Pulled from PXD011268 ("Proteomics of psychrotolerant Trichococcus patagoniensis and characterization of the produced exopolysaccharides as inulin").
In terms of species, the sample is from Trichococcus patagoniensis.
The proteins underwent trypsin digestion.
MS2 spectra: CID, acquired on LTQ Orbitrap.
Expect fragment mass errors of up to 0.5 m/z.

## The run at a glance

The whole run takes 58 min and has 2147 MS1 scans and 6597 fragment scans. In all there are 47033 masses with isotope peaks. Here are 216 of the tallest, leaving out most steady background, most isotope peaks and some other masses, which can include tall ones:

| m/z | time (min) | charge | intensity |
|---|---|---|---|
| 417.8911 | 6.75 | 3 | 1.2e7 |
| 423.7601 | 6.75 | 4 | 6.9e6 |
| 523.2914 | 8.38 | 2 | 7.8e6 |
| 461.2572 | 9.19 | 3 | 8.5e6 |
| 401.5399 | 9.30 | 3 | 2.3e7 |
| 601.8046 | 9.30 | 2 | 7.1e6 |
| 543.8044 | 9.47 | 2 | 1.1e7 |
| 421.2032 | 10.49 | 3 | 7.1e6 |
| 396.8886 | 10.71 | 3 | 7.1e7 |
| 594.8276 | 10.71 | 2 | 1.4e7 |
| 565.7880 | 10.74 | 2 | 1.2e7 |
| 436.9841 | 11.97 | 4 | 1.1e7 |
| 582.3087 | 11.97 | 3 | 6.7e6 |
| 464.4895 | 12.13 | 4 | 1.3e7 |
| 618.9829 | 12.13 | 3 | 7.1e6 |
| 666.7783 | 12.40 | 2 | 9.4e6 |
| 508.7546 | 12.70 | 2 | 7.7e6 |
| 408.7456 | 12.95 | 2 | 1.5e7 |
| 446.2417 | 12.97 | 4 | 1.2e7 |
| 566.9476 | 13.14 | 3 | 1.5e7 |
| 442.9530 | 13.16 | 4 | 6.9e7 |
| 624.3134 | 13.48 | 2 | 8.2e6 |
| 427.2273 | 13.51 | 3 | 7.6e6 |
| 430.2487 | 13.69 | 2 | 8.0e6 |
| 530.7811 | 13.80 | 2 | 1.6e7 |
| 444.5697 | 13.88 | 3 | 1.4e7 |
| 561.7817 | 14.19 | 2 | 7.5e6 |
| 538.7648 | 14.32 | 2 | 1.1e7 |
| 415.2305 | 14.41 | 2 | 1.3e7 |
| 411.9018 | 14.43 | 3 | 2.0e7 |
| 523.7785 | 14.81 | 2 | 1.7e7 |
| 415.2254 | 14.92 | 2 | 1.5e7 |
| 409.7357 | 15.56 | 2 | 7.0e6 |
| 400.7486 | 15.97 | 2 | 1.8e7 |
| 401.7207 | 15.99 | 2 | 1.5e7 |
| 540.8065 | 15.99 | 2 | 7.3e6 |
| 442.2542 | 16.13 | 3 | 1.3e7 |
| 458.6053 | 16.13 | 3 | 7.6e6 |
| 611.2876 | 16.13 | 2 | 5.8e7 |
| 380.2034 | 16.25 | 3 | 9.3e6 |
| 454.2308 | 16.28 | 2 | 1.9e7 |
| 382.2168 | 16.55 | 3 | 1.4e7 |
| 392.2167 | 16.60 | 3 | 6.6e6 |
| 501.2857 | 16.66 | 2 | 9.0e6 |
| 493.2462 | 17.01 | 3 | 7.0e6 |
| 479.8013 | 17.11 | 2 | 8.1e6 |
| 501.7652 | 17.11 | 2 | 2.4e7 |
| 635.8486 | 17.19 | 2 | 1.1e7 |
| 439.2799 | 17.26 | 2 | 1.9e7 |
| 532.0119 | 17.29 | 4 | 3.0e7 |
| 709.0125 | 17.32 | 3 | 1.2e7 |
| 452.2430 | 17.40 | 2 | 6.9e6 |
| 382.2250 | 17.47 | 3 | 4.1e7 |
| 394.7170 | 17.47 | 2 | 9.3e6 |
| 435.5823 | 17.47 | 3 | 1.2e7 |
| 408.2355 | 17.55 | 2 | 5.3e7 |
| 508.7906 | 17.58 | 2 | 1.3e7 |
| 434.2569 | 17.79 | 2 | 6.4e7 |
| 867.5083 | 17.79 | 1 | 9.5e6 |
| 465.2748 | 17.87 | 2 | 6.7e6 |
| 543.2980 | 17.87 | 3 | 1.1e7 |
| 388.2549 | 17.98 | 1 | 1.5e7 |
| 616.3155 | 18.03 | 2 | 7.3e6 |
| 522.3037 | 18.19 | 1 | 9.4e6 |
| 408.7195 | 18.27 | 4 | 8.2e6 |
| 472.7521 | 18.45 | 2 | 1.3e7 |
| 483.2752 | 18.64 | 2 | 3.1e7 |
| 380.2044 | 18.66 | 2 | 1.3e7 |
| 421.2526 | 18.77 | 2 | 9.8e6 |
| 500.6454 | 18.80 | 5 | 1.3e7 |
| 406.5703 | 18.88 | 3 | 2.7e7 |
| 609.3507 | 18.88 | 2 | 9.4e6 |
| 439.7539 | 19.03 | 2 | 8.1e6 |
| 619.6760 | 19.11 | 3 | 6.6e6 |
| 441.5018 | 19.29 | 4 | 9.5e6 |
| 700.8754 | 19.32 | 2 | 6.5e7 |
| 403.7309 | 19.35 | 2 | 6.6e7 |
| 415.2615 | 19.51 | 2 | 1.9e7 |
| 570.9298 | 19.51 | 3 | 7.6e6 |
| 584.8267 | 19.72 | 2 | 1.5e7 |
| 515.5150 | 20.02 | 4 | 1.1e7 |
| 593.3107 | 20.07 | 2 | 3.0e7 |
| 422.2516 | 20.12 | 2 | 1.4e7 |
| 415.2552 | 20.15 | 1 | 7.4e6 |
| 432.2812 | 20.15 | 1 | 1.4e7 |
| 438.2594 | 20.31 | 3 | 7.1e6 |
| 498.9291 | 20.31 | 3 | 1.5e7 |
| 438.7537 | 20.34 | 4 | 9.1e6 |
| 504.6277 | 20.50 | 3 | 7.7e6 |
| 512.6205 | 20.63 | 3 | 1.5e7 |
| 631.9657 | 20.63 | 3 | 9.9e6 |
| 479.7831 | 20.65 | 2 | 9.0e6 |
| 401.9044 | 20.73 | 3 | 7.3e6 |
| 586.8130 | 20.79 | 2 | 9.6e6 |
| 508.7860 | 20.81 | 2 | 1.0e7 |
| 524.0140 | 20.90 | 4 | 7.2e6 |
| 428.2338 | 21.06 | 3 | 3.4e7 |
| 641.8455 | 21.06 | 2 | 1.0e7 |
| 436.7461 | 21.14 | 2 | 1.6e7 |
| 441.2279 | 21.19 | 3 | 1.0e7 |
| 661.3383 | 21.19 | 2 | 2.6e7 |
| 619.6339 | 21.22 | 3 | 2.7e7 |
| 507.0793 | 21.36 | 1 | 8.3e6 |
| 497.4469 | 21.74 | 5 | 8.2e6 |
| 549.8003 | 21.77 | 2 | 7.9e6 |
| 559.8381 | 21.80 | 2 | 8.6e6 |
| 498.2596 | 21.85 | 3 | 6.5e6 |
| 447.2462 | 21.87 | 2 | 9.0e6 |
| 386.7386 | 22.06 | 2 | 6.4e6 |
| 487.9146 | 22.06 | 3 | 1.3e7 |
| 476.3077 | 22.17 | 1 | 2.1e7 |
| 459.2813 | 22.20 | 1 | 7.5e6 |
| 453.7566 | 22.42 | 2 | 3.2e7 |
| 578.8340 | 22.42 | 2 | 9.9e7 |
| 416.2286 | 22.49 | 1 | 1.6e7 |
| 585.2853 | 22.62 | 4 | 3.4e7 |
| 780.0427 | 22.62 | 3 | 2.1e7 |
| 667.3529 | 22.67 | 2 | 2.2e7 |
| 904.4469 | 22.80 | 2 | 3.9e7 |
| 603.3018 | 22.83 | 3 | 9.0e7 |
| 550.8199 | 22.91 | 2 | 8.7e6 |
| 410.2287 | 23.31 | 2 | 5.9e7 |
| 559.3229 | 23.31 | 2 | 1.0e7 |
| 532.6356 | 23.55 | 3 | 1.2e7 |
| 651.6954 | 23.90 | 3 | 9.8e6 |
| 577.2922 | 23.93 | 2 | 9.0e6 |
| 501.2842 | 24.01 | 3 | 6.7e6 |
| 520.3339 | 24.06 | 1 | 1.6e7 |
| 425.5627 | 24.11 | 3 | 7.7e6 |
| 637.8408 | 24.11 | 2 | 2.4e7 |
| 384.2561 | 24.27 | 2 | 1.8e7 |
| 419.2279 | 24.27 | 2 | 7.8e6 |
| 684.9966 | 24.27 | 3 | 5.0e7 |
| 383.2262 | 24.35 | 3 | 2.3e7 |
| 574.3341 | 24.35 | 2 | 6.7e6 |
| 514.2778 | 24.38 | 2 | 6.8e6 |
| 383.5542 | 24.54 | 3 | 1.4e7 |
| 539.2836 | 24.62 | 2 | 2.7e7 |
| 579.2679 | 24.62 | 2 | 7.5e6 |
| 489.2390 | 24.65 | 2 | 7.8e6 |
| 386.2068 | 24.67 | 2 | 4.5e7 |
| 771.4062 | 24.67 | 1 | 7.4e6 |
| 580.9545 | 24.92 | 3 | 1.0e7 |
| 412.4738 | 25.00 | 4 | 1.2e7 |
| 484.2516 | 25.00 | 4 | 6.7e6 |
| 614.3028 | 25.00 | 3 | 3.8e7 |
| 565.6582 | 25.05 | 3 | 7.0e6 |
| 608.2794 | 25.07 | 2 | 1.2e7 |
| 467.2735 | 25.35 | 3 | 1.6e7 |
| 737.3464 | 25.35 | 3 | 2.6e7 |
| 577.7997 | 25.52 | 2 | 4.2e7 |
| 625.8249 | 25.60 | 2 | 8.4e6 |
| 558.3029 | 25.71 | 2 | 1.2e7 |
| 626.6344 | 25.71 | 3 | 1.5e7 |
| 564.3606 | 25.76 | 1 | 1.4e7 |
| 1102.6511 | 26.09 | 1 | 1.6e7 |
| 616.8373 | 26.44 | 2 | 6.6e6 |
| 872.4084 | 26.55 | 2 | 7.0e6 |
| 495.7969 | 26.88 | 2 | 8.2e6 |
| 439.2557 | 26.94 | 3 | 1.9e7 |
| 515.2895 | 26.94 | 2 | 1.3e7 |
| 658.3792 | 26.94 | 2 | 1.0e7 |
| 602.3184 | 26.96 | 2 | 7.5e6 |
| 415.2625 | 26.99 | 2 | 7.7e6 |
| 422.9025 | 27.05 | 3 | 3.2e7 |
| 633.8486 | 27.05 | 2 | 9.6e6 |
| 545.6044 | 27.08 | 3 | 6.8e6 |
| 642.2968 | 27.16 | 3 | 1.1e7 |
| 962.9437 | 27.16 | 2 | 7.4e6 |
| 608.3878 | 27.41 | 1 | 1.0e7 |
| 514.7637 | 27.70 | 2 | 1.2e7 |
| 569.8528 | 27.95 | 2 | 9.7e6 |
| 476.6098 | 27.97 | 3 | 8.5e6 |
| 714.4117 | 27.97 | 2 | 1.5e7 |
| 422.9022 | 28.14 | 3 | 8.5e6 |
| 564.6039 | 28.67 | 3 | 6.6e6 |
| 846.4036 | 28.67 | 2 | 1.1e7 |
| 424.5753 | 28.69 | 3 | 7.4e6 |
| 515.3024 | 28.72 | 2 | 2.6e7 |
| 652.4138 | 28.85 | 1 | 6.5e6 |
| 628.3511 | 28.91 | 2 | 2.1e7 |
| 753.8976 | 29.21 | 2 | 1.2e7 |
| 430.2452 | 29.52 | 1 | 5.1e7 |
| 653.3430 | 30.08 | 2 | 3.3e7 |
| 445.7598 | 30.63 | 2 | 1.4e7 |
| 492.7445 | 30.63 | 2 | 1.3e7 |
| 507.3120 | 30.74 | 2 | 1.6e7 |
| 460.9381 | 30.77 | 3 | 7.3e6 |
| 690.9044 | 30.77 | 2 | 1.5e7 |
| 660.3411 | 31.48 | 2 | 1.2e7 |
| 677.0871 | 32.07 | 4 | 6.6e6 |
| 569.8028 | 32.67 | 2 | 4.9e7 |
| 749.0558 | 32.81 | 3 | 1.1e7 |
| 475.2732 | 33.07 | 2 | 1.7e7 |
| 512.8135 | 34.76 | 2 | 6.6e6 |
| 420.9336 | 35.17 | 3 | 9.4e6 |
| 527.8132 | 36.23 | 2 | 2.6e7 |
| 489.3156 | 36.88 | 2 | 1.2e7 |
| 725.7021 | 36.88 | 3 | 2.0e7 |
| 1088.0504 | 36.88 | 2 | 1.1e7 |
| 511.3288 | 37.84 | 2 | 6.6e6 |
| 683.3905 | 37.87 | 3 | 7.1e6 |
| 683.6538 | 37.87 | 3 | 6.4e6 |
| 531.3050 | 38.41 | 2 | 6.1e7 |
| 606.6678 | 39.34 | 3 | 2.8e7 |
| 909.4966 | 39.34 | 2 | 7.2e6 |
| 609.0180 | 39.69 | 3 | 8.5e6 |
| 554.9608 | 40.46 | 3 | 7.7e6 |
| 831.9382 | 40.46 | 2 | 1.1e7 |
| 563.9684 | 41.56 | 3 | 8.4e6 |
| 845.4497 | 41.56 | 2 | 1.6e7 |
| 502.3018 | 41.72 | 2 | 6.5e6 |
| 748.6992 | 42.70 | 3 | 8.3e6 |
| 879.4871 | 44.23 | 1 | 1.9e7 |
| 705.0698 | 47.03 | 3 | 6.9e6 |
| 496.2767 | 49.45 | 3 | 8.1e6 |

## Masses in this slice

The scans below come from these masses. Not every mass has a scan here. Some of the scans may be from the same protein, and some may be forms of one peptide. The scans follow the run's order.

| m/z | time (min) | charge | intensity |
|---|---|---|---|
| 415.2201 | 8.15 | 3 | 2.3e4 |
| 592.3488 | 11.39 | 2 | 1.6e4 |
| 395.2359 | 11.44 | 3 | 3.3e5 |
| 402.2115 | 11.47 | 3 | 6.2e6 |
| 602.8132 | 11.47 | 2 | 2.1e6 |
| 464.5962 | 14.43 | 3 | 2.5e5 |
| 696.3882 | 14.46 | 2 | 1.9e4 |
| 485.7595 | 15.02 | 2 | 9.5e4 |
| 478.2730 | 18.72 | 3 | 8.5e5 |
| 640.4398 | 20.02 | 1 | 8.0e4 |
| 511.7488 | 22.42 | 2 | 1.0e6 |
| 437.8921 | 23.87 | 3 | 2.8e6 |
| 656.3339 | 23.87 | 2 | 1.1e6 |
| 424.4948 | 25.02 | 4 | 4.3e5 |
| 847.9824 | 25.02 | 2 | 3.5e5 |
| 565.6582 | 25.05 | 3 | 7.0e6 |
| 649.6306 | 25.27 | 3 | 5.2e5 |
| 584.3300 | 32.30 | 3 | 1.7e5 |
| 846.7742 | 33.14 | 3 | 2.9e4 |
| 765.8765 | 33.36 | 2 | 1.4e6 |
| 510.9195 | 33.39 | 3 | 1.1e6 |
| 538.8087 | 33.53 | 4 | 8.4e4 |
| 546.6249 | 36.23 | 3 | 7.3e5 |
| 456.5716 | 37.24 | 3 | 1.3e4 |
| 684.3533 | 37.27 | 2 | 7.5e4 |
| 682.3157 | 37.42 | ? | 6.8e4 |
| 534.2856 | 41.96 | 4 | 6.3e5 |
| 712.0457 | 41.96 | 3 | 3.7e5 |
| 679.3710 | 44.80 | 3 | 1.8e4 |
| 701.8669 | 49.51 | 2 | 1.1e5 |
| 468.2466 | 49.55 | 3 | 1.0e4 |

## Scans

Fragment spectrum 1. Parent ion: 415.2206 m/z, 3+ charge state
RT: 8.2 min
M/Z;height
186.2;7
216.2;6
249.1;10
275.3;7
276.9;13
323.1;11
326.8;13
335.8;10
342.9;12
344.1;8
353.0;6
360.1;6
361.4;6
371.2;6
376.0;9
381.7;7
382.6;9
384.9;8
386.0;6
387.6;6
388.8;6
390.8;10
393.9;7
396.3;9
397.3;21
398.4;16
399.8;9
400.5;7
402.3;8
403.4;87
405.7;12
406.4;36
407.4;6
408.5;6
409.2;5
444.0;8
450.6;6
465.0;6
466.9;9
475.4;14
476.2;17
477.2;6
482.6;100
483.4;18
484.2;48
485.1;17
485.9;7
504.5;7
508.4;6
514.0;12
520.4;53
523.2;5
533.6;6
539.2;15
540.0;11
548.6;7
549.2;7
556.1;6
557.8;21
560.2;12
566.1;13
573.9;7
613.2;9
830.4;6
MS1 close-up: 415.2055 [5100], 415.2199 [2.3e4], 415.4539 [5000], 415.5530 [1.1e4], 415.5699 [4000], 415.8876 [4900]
Annotation: y6 = 560.2, y9 +AAK = 830.4, y10(2+) +H = 484.2, b2 +FE = 276.9, b5 +HAA = 556.1, b6(2+) +K = 342.9, b10(2+) = 520.4, y7-H2O(2+) = 335.8, a2 = 249.1
Best candidate: FEHAAKGVEAGK
Certainty: 99%

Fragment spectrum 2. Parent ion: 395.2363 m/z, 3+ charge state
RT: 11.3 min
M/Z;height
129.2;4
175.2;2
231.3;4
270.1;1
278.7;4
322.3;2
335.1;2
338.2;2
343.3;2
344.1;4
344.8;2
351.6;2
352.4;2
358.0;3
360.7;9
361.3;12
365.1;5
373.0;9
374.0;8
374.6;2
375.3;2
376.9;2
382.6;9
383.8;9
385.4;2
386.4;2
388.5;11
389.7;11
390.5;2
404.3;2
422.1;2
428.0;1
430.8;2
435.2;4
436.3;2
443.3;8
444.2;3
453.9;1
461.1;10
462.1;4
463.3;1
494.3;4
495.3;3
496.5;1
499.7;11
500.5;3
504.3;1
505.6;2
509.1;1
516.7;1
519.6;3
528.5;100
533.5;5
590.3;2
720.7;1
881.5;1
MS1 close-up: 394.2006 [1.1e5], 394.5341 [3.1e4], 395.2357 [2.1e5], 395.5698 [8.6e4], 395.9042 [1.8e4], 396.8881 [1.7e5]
Annotation: y4(2+) = 278.7, y7(2+) +TVE = 443.3, y8(2+) +L = 499.7, y9(2+) +G = 528.5
Best candidate: KGLTVERPQR
Certainty: 95%

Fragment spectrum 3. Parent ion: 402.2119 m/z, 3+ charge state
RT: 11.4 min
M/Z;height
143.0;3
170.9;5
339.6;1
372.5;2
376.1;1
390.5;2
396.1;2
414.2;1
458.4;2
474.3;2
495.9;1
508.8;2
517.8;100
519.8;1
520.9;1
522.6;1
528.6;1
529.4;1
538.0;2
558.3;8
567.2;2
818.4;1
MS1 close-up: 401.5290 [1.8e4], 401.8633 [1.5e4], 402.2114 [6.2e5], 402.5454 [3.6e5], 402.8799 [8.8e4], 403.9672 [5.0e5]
Annotation: y9(2+) = 517.8, y10(2+) +V = 567.2, b2 +AV = 170.9, y9-H2O(2+) = 508.8, y10-H2O(2+) = 558.3, a2 = 143.0
Best candidate: AVSESLGEERK
Certainty: 99%

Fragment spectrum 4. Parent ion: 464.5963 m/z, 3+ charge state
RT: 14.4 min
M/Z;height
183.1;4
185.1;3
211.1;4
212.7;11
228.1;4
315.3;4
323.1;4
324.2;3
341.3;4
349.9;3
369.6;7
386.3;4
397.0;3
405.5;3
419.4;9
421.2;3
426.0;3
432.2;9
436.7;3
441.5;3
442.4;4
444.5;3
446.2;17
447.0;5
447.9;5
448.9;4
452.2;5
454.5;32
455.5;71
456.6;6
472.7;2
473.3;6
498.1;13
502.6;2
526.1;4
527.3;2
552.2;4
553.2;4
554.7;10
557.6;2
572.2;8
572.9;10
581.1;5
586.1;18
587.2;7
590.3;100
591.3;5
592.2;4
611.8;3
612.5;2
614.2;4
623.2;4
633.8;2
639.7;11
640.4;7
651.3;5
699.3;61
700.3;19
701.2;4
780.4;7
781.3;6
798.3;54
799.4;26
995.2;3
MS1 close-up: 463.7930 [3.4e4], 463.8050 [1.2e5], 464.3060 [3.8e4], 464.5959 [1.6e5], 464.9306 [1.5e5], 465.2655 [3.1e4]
Annotation: y8(2+) = 419.4, y9(2+) +G = 447.9, y11(2+) +IT = 554.7, y12(2+) +A = 590.3, y13(2+) +V = 639.7, b12(2+) = 572.9, y4-H2O = 432.2, y10(2+) or b5 = 498.1
Best candidate: IVAITGSN[Deamidated]GKTTTK
Certainty: 85%

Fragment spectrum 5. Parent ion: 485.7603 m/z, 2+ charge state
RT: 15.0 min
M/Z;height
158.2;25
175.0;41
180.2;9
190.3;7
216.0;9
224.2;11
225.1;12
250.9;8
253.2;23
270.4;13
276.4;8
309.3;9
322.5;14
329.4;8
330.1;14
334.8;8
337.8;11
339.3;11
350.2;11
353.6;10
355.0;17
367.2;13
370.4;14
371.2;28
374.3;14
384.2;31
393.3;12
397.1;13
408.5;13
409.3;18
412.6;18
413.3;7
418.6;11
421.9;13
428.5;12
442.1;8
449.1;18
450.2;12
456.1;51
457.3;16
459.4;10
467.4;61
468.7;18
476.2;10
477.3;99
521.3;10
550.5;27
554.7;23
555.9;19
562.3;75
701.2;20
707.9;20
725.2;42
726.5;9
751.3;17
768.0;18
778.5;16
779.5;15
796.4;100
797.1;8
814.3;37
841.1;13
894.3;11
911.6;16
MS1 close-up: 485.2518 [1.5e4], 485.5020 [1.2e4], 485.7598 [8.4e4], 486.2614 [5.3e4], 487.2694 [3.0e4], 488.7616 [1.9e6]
Annotation: y1 +R = 175.0, y5 = 701.2, y6 +L = 814.3, b4 = 562.3, b5 +Y = 725.2, b6 +A = 796.4
Best candidate: RLYEYAR
Certainty: 95%

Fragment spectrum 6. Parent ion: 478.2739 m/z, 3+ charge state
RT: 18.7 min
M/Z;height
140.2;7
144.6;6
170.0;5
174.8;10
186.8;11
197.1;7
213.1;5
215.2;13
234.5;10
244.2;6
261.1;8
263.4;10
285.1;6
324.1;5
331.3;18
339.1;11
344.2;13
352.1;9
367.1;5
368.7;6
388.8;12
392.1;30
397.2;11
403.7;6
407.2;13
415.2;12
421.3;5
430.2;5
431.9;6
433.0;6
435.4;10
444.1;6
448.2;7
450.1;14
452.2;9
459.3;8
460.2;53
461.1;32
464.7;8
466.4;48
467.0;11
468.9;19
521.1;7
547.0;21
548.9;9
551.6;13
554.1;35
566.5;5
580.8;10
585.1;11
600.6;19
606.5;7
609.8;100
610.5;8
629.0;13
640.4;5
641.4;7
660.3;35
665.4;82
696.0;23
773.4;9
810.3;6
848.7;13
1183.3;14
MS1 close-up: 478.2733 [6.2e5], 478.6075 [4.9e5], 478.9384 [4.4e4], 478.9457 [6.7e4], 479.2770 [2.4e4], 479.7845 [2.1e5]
Annotation: y4 = 392.1, y9(2+) = 459.3, y11(2+) +VD = 566.5, y12(2+) +S = 609.8, y13(2+) +T = 660.3, b2 +LT = 215.2, b8(2+) = 415.2, b9(2+) +V = 464.7, b12(2+) +LAS = 600.6, b2-H2O = 197.1
Best candidate: LTSVDKANVLASSK
Certainty: 99%

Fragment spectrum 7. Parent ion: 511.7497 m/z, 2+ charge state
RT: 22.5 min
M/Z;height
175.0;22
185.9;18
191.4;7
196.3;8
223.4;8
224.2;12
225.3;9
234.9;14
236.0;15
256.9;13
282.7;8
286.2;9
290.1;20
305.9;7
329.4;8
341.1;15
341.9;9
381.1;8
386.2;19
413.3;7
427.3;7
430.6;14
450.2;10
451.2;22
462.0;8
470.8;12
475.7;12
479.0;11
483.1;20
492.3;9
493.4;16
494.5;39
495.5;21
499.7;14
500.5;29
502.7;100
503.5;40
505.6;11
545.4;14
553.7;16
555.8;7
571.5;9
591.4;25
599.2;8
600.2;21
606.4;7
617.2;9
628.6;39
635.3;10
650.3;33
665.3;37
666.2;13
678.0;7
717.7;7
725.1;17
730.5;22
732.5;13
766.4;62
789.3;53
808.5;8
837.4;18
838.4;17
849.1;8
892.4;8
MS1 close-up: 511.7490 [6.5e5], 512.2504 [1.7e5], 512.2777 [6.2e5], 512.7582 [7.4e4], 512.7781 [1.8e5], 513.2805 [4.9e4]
Annotation: y1 +R = 175.0, y2 +D = 290.1, y5 +FDI = 665.3, y6 +T = 766.4, y7 +A = 837.4, y3-NH3 = 386.2, b4-NH3 = 341.1, parent-H2O(2+) = 502.7, y5 iso1 = 666.2
Best candidate: ANATFDIDR
Certainty: 99%

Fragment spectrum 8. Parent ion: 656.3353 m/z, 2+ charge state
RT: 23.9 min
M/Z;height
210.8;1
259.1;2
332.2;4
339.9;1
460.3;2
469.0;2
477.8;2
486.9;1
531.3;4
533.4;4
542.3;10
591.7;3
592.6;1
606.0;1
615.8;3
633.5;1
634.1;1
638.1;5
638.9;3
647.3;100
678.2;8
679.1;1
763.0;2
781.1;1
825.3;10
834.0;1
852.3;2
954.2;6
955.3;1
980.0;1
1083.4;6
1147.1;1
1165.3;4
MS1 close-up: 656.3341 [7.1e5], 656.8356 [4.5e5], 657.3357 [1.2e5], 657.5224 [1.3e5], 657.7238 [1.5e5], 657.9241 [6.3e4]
Annotation: y3 +GQK = 332.2, y5 +AK = 531.3, y6 +F = 678.2, y7 +F = 825.3, y8 +E = 954.2, y8(2+) = 477.8, y9 +E = 1083.4, y9(2+) = 542.3, y10(2+) +V = 591.7, b5 = 634.1, b7 +FA = 852.3, b10 +KGQ = 1165.3, b4-H2O = 469.0, parent-H2O(2+) = 647.3, y6 iso1 = 679.1, y8 iso1 = 955.3
Best candidate: EVEEFFAKGQK
Certainty: 99%

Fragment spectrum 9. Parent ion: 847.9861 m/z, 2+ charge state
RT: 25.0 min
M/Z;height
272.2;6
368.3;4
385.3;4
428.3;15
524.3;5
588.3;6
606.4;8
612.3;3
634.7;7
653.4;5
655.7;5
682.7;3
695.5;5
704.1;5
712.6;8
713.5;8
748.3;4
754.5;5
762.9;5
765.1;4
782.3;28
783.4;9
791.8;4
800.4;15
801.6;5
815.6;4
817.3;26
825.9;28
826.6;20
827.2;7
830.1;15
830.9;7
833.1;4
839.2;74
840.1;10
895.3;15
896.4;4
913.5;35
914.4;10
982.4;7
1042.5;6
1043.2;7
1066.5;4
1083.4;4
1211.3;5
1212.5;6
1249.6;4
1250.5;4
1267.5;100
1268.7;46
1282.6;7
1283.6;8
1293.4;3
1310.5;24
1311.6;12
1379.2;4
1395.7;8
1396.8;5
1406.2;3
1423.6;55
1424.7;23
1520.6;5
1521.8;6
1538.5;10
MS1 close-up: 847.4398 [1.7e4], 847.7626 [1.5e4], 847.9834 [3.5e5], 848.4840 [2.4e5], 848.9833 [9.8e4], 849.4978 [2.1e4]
Annotation: y3 +LPR = 385.3, y5 +QV = 612.3, y6 +T = 713.5, y7 +S = 800.4, y8 +I = 913.5, y9 +E = 1042.5, y11 +PQ = 1267.5, y12 +R = 1423.6, y13(2+) +T = 762.9, b4 = 428.3, b6 +PQ = 653.4, b7 +E = 782.3, b8 +I = 895.3, b9 +S = 982.4, b10 +T = 1083.4, b11 +Q = 1211.3, b11(2+) = 606.4, b12 +V = 1310.5, b14 +LP = 1520.6, y11-H2O = 1249.6, b10-NH3 = 1066.5, a12 = 1282.6, a13 = 1395.7, parent-H2O(2+) = 839.2, b7 iso1 = 783.4, y8 iso1 = 914.4, b12 iso1 = 1311.6, y12 iso1 = 1424.7
Best candidate: LGTRPQEISTQVLPR
Certainty: 99%

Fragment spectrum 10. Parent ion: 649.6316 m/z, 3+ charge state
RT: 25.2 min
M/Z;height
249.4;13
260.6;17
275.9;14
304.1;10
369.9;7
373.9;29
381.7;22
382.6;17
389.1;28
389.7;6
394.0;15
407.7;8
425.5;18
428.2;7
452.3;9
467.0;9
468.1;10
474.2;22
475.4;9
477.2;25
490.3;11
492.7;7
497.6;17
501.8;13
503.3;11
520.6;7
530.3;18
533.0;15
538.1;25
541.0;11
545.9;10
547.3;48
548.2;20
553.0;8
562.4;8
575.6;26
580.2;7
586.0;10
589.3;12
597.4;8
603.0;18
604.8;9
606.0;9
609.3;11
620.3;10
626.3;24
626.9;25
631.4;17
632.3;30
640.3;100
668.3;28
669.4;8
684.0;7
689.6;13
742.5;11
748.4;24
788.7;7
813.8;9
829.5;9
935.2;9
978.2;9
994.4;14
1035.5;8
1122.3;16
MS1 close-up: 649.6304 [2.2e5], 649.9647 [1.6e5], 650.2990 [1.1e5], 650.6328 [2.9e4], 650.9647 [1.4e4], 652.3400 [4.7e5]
Annotation: y3 +YNR = 452.3, y5 +SE = 668.3, y7(2+) +VW = 477.2, b8 = 994.4, b9(2+) +V = 547.3, b10(2+) +W = 640.3, b11(2+) +S = 684.0, b12(2+) +E = 748.4, y5 iso1 = 669.4
Best candidate: YTRPEM[Oxidation]AEVWSEYNR
Certainty: 90%

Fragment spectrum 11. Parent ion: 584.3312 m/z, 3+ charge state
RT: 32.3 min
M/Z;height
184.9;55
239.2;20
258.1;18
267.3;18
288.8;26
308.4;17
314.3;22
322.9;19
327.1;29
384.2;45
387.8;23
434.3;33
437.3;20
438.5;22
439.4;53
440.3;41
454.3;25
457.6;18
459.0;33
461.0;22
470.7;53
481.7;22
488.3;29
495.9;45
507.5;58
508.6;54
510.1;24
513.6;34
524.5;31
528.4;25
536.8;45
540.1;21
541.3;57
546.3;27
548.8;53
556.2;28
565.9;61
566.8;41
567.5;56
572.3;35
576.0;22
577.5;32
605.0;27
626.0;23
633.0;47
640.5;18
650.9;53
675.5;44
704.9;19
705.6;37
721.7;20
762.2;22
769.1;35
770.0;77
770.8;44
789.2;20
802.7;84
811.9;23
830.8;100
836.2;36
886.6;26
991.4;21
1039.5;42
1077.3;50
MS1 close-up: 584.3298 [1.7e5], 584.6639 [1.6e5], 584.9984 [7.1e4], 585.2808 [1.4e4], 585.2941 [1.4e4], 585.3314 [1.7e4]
Annotation: none
Best candidate: unassigned

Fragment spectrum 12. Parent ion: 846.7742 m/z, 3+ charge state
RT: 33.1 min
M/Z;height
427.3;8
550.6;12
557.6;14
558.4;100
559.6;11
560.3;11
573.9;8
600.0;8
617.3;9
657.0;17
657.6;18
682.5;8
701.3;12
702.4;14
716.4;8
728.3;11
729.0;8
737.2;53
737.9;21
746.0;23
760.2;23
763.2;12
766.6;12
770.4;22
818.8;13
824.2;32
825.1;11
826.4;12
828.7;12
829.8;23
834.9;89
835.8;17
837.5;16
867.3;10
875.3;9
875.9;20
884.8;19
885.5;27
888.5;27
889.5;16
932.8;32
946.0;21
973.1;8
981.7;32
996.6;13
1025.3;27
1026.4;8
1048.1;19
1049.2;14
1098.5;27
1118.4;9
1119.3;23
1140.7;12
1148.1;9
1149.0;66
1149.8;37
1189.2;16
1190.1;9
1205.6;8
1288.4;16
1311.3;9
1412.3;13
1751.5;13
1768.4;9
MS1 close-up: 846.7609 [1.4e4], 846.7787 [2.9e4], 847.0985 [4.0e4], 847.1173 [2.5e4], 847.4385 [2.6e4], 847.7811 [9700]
Annotation: y5 = 558.4, y7 +IV = 770.4, y8 +D = 885.5, y10(2+) +AY = 560.3, y11(2+) +N = 617.3, y13(2+) +AV = 702.4, y14(2+) +D = 760.2, y15(2+) +K = 824.2, y16(2+) +E = 888.5, y17(2+) +D = 946.0, y18(2+) +T = 996.6, y19(2+) +G = 1025.3, y20(2+) +F = 1098.5, y21(2+) +T = 1149.0, y21(3+) = 766.6, y22(2+) +L = 1205.6, b7 = 763.2, b14(2+) = 746.0, b16(2+) +YD = 884.8, b8-NH3 = 875.3, b10-NH3 = 1118.4, b13-H2O(2+) = 701.3, b16-H2O(2+) = 875.9, b14-H2O(2+) or b14-NH3(2+) = 737.2, b17-H2O(2+) or b17-NH3(2+) = 932.8, y5 iso1 = 559.6
Best candidate: QLTFGTDEKDAVNAYDIVPGKTR
Certainty: 99%

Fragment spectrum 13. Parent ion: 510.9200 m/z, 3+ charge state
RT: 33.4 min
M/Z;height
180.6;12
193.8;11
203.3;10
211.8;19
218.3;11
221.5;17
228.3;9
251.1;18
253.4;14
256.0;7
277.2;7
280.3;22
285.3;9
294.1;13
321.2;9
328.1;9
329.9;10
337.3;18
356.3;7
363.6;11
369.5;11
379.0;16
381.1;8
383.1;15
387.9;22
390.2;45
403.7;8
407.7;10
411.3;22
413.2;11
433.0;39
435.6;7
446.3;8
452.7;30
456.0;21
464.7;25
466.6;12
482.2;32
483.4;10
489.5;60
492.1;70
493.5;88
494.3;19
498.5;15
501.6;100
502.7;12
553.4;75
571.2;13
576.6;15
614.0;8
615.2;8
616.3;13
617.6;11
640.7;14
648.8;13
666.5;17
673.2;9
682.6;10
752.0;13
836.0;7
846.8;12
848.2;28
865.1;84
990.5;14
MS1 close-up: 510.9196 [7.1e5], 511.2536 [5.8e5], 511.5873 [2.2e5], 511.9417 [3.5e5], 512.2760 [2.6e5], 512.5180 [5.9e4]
Annotation: y3 +SQR = 390.2, y4 +Y = 553.4, y4(2+) = 277.2, y5 +I = 666.5, y8(2+) +FGL = 492.1, b8(2+) = 433.0, b9(2+) +I = 489.5, b10(2+) +Y = 571.2, b11(2+) +S = 615.2
Best candidate: NM[Oxidation]NATFGLIYSQR
Certainty: 99%

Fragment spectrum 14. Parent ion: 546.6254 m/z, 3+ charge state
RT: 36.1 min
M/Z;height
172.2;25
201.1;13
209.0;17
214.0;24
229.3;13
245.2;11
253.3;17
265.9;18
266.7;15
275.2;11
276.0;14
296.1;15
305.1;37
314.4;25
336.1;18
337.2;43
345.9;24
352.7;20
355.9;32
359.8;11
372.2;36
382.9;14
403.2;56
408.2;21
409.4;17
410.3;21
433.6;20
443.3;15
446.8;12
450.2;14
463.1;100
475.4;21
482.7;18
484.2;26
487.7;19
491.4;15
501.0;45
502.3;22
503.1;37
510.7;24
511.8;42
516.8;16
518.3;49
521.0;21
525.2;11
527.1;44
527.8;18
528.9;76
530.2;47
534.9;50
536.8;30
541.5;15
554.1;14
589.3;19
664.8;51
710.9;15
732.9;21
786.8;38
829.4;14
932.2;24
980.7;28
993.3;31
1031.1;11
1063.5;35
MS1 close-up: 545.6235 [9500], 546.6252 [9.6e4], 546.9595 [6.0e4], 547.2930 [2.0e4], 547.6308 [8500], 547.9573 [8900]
Annotation: none
Best candidate: no reliable match

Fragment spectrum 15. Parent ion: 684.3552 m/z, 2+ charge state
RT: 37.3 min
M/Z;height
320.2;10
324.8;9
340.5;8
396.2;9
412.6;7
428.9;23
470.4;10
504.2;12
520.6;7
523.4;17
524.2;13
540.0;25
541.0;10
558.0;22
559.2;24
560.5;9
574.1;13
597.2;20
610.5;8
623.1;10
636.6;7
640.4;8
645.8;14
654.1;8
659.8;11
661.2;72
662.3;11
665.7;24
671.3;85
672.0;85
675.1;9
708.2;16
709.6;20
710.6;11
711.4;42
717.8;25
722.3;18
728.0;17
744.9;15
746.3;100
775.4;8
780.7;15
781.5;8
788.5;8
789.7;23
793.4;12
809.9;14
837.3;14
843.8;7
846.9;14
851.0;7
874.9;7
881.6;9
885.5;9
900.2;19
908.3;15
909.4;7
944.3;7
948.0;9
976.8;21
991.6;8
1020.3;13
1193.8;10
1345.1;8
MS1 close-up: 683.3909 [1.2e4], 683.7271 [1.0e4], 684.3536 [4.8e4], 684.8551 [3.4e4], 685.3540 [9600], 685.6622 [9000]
Annotation: y5 = 623.1, y6 +V = 722.3, y7 +A = 793.4, b9 = 991.6, b11 +DS = 1193.8, y7-H2O = 775.4, a3 = 320.2
Best candidate: FAEINAVVFDSR
Certainty: 90%

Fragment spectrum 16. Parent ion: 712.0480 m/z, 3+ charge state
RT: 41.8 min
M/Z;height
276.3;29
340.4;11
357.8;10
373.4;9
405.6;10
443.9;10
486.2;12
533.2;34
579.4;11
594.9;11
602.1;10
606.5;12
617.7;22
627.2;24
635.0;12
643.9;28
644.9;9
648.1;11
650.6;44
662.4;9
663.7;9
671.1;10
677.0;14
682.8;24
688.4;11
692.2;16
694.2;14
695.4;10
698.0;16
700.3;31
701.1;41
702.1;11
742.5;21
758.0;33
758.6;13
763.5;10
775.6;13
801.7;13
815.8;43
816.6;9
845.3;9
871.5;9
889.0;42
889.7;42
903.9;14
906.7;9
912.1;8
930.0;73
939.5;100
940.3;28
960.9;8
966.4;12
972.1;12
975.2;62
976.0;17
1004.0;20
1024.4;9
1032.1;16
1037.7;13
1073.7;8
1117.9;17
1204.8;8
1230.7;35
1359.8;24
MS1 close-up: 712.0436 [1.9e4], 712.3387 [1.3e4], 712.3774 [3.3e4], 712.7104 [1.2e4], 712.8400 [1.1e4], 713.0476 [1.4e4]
Annotation: y2 +TR = 276.3, y4 +KE = 533.2, y5 +E = 662.4, y6 +I = 775.6, y10(2+) = 643.9, y11(2+) +D = 701.1, y12(2+) +I = 758.0, y13(2+) +D = 815.8, y14(2+) +F = 889.0, y15(2+) +T = 939.5, y16(2+) +A = 975.2, y16(3+) = 650.6, y17(2+) +N = 1032.1, b11 = 1230.7, b12 +E = 1359.8, b14(2+) +IE = 801.7, b16(2+) +KE = 930.0
Best candidate: ANATFDIDRILEIEKETR
Certainty: 99%

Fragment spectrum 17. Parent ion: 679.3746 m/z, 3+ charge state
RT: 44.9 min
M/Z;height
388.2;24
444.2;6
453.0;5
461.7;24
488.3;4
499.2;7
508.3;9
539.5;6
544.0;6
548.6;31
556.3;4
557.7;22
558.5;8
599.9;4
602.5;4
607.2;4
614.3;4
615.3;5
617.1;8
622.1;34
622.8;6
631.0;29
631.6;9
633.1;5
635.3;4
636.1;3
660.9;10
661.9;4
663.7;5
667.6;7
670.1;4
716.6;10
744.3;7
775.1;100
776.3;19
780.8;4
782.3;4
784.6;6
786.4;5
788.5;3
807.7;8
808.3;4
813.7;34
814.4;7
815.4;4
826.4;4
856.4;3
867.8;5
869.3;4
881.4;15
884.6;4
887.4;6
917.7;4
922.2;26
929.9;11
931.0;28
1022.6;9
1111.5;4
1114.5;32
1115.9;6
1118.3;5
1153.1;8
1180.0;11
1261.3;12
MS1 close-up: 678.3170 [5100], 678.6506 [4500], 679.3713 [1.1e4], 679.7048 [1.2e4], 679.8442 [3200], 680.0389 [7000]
Annotation: y6 = 775.1, y6(2+) = 388.2, y7 +F = 922.2, y7(2+) = 461.7, b9(2+) = 508.3, b10 +V = 1114.5, b10(2+) = 557.7, b11 +F = 1261.3, b11(2+) = 631.0, b13(2+) +PE = 744.3, b10-H2O(2+) = 548.6, b11-H2O(2+) = 622.1
Best candidate: FANIIKNLTVFPENM[Oxidation]LR
Certainty: 50%

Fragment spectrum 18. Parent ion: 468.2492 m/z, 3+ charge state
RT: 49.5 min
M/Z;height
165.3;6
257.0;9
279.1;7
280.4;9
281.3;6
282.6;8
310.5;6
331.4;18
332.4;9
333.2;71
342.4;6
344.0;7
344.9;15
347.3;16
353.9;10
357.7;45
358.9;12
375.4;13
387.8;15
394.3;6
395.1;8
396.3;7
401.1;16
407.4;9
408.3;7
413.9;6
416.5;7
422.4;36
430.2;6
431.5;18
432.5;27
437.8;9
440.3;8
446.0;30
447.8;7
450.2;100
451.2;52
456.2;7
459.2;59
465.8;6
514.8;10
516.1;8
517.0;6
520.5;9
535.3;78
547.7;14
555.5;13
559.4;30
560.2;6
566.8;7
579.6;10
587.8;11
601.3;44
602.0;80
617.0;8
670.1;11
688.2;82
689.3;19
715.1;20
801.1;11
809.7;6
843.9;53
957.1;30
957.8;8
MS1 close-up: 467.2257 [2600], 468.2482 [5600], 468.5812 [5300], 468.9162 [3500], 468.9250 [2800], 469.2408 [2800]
Annotation: y3 +GEK = 333.2, y4 +I = 446.0, y5 +I = 559.4, y6 +E = 688.2, y6(2+) = 344.9, y7 +L = 801.1, y7(2+) = 401.1, y10(2+) +QNM = 587.8, b5 = 602.0, b6 +L = 715.1, b6(2+) = 357.7, b7(2+) +E = 422.4, b8 +I = 957.1, b9(2+) +I = 535.3, y9-H2O(2+) = 514.8, y5 iso1 = 560.2, y6 iso1 = 689.3
Best candidate: DLQNMLEIIGEK
Certainty: 99%

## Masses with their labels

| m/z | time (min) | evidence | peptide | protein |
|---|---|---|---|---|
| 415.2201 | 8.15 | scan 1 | FEHAAKGVEAGK | Adenylosuccinate lyase (A0A2T5IIG7) |
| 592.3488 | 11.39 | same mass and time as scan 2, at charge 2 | KGLTVERPQR | truB |
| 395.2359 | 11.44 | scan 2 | KGLTVERPQR | truB |
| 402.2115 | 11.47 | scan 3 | AVSESLGEERK | Adenylosuccinate lyase (A0A2T5IIG7) |
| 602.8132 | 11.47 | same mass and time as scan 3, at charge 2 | AVSESLGEERK | Adenylosuccinate lyase (A0A2T5IIG7) |
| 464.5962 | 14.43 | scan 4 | IVAITGSN[Deamidated]GKTTTK | murF |
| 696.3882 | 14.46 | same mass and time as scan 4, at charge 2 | IVAITGSN[Deamidated]GKTTTK | murF |
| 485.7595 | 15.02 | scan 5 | RLYEYAR | truB |
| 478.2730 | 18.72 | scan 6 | LTSVDKANVLASSK | leuB |
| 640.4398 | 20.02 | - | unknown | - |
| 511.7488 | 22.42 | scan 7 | ANATFDIDR | Adenylosuccinate lyase (A0A2T5IIG7) |
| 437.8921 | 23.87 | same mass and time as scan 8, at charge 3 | EVEEFFAKGQK | Adenylosuccinate lyase (A0A2T5IIG7) |
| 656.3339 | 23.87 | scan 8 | EVEEFFAKGQK | Adenylosuccinate lyase (A0A2T5IIG7) |
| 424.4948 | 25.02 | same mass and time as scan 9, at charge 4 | LGTRPQEISTQVLPR | Adenylosuccinate lyase (A0A2T5IIG7) |
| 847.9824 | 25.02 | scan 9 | LGTRPQEISTQVLPR | Adenylosuccinate lyase (A0A2T5IIG7) |
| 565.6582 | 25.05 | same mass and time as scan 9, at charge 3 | LGTRPQEISTQVLPR | Adenylosuccinate lyase (A0A2T5IIG7) |
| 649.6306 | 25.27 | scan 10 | YTRPEM[Oxidation]AEVWSEYNR | Adenylosuccinate lyase (A0A2T5IIG7) |
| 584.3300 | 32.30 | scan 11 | unknown | - |
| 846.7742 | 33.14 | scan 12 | QLTFGTDEKDAVNAYDIVPGKTR | murF |
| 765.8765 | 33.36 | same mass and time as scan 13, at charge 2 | NM[Oxidation]NATFGLIYSQR | Adenylosuccinate lyase (A0A2T5IIG7) |
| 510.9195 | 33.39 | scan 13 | NM[Oxidation]NATFGLIYSQR | Adenylosuccinate lyase (A0A2T5IIG7) |
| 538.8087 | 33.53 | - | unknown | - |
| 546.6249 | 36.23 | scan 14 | unknown | - |
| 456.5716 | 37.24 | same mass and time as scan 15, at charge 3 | FAEINAVVFDSR | murF |
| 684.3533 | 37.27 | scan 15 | FAEINAVVFDSR | murF |
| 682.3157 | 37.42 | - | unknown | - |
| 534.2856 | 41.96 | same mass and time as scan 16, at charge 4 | ANATFDIDRILEIEKETR | Adenylosuccinate lyase (A0A2T5IIG7) |
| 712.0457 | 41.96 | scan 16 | ANATFDIDRILEIEKETR | Adenylosuccinate lyase (A0A2T5IIG7) |
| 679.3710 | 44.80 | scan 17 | FANIIKNLTVFPENM[Oxidation]LR (only a guess) | Adenylosuccinate lyase (A0A2T5IIG7), if the peptide is right |
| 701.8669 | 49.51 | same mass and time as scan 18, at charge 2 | DLQNMLEIIGEK | Adenylosuccinate lyase (A0A2T5IIG7) |
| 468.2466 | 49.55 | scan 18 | DLQNMLEIIGEK | Adenylosuccinate lyase (A0A2T5IIG7) |

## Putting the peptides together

- Scans 1, 3, 7, 8, 9, 10, 13, 16 and 18: 9 peptides of Adenylosuccinate lyase (C8U37_11340, A0A2T5IIG7). These scans cover residues 5-19, 50-67, 76-86, 116-127, 168-179, 202-216, 250-260 and 344-356 of its 432 residues. Scan 17 may belong here too.
- Scans 2 and 5: 2 peptides of tRNA pseudouridine synthase B (truB, A0A2T5ILR4). These scans cover residues 127-143 of its 303 residues.
- Scans 4, 12 and 15: 3 peptides of UDP-N-acetylmuramoyl-tripeptide--D-alanyl-D-alanine ligase (murF, A0A2T5IF31). These scans cover residues 24-35, 107-120 and 241-263 of its 458 residues.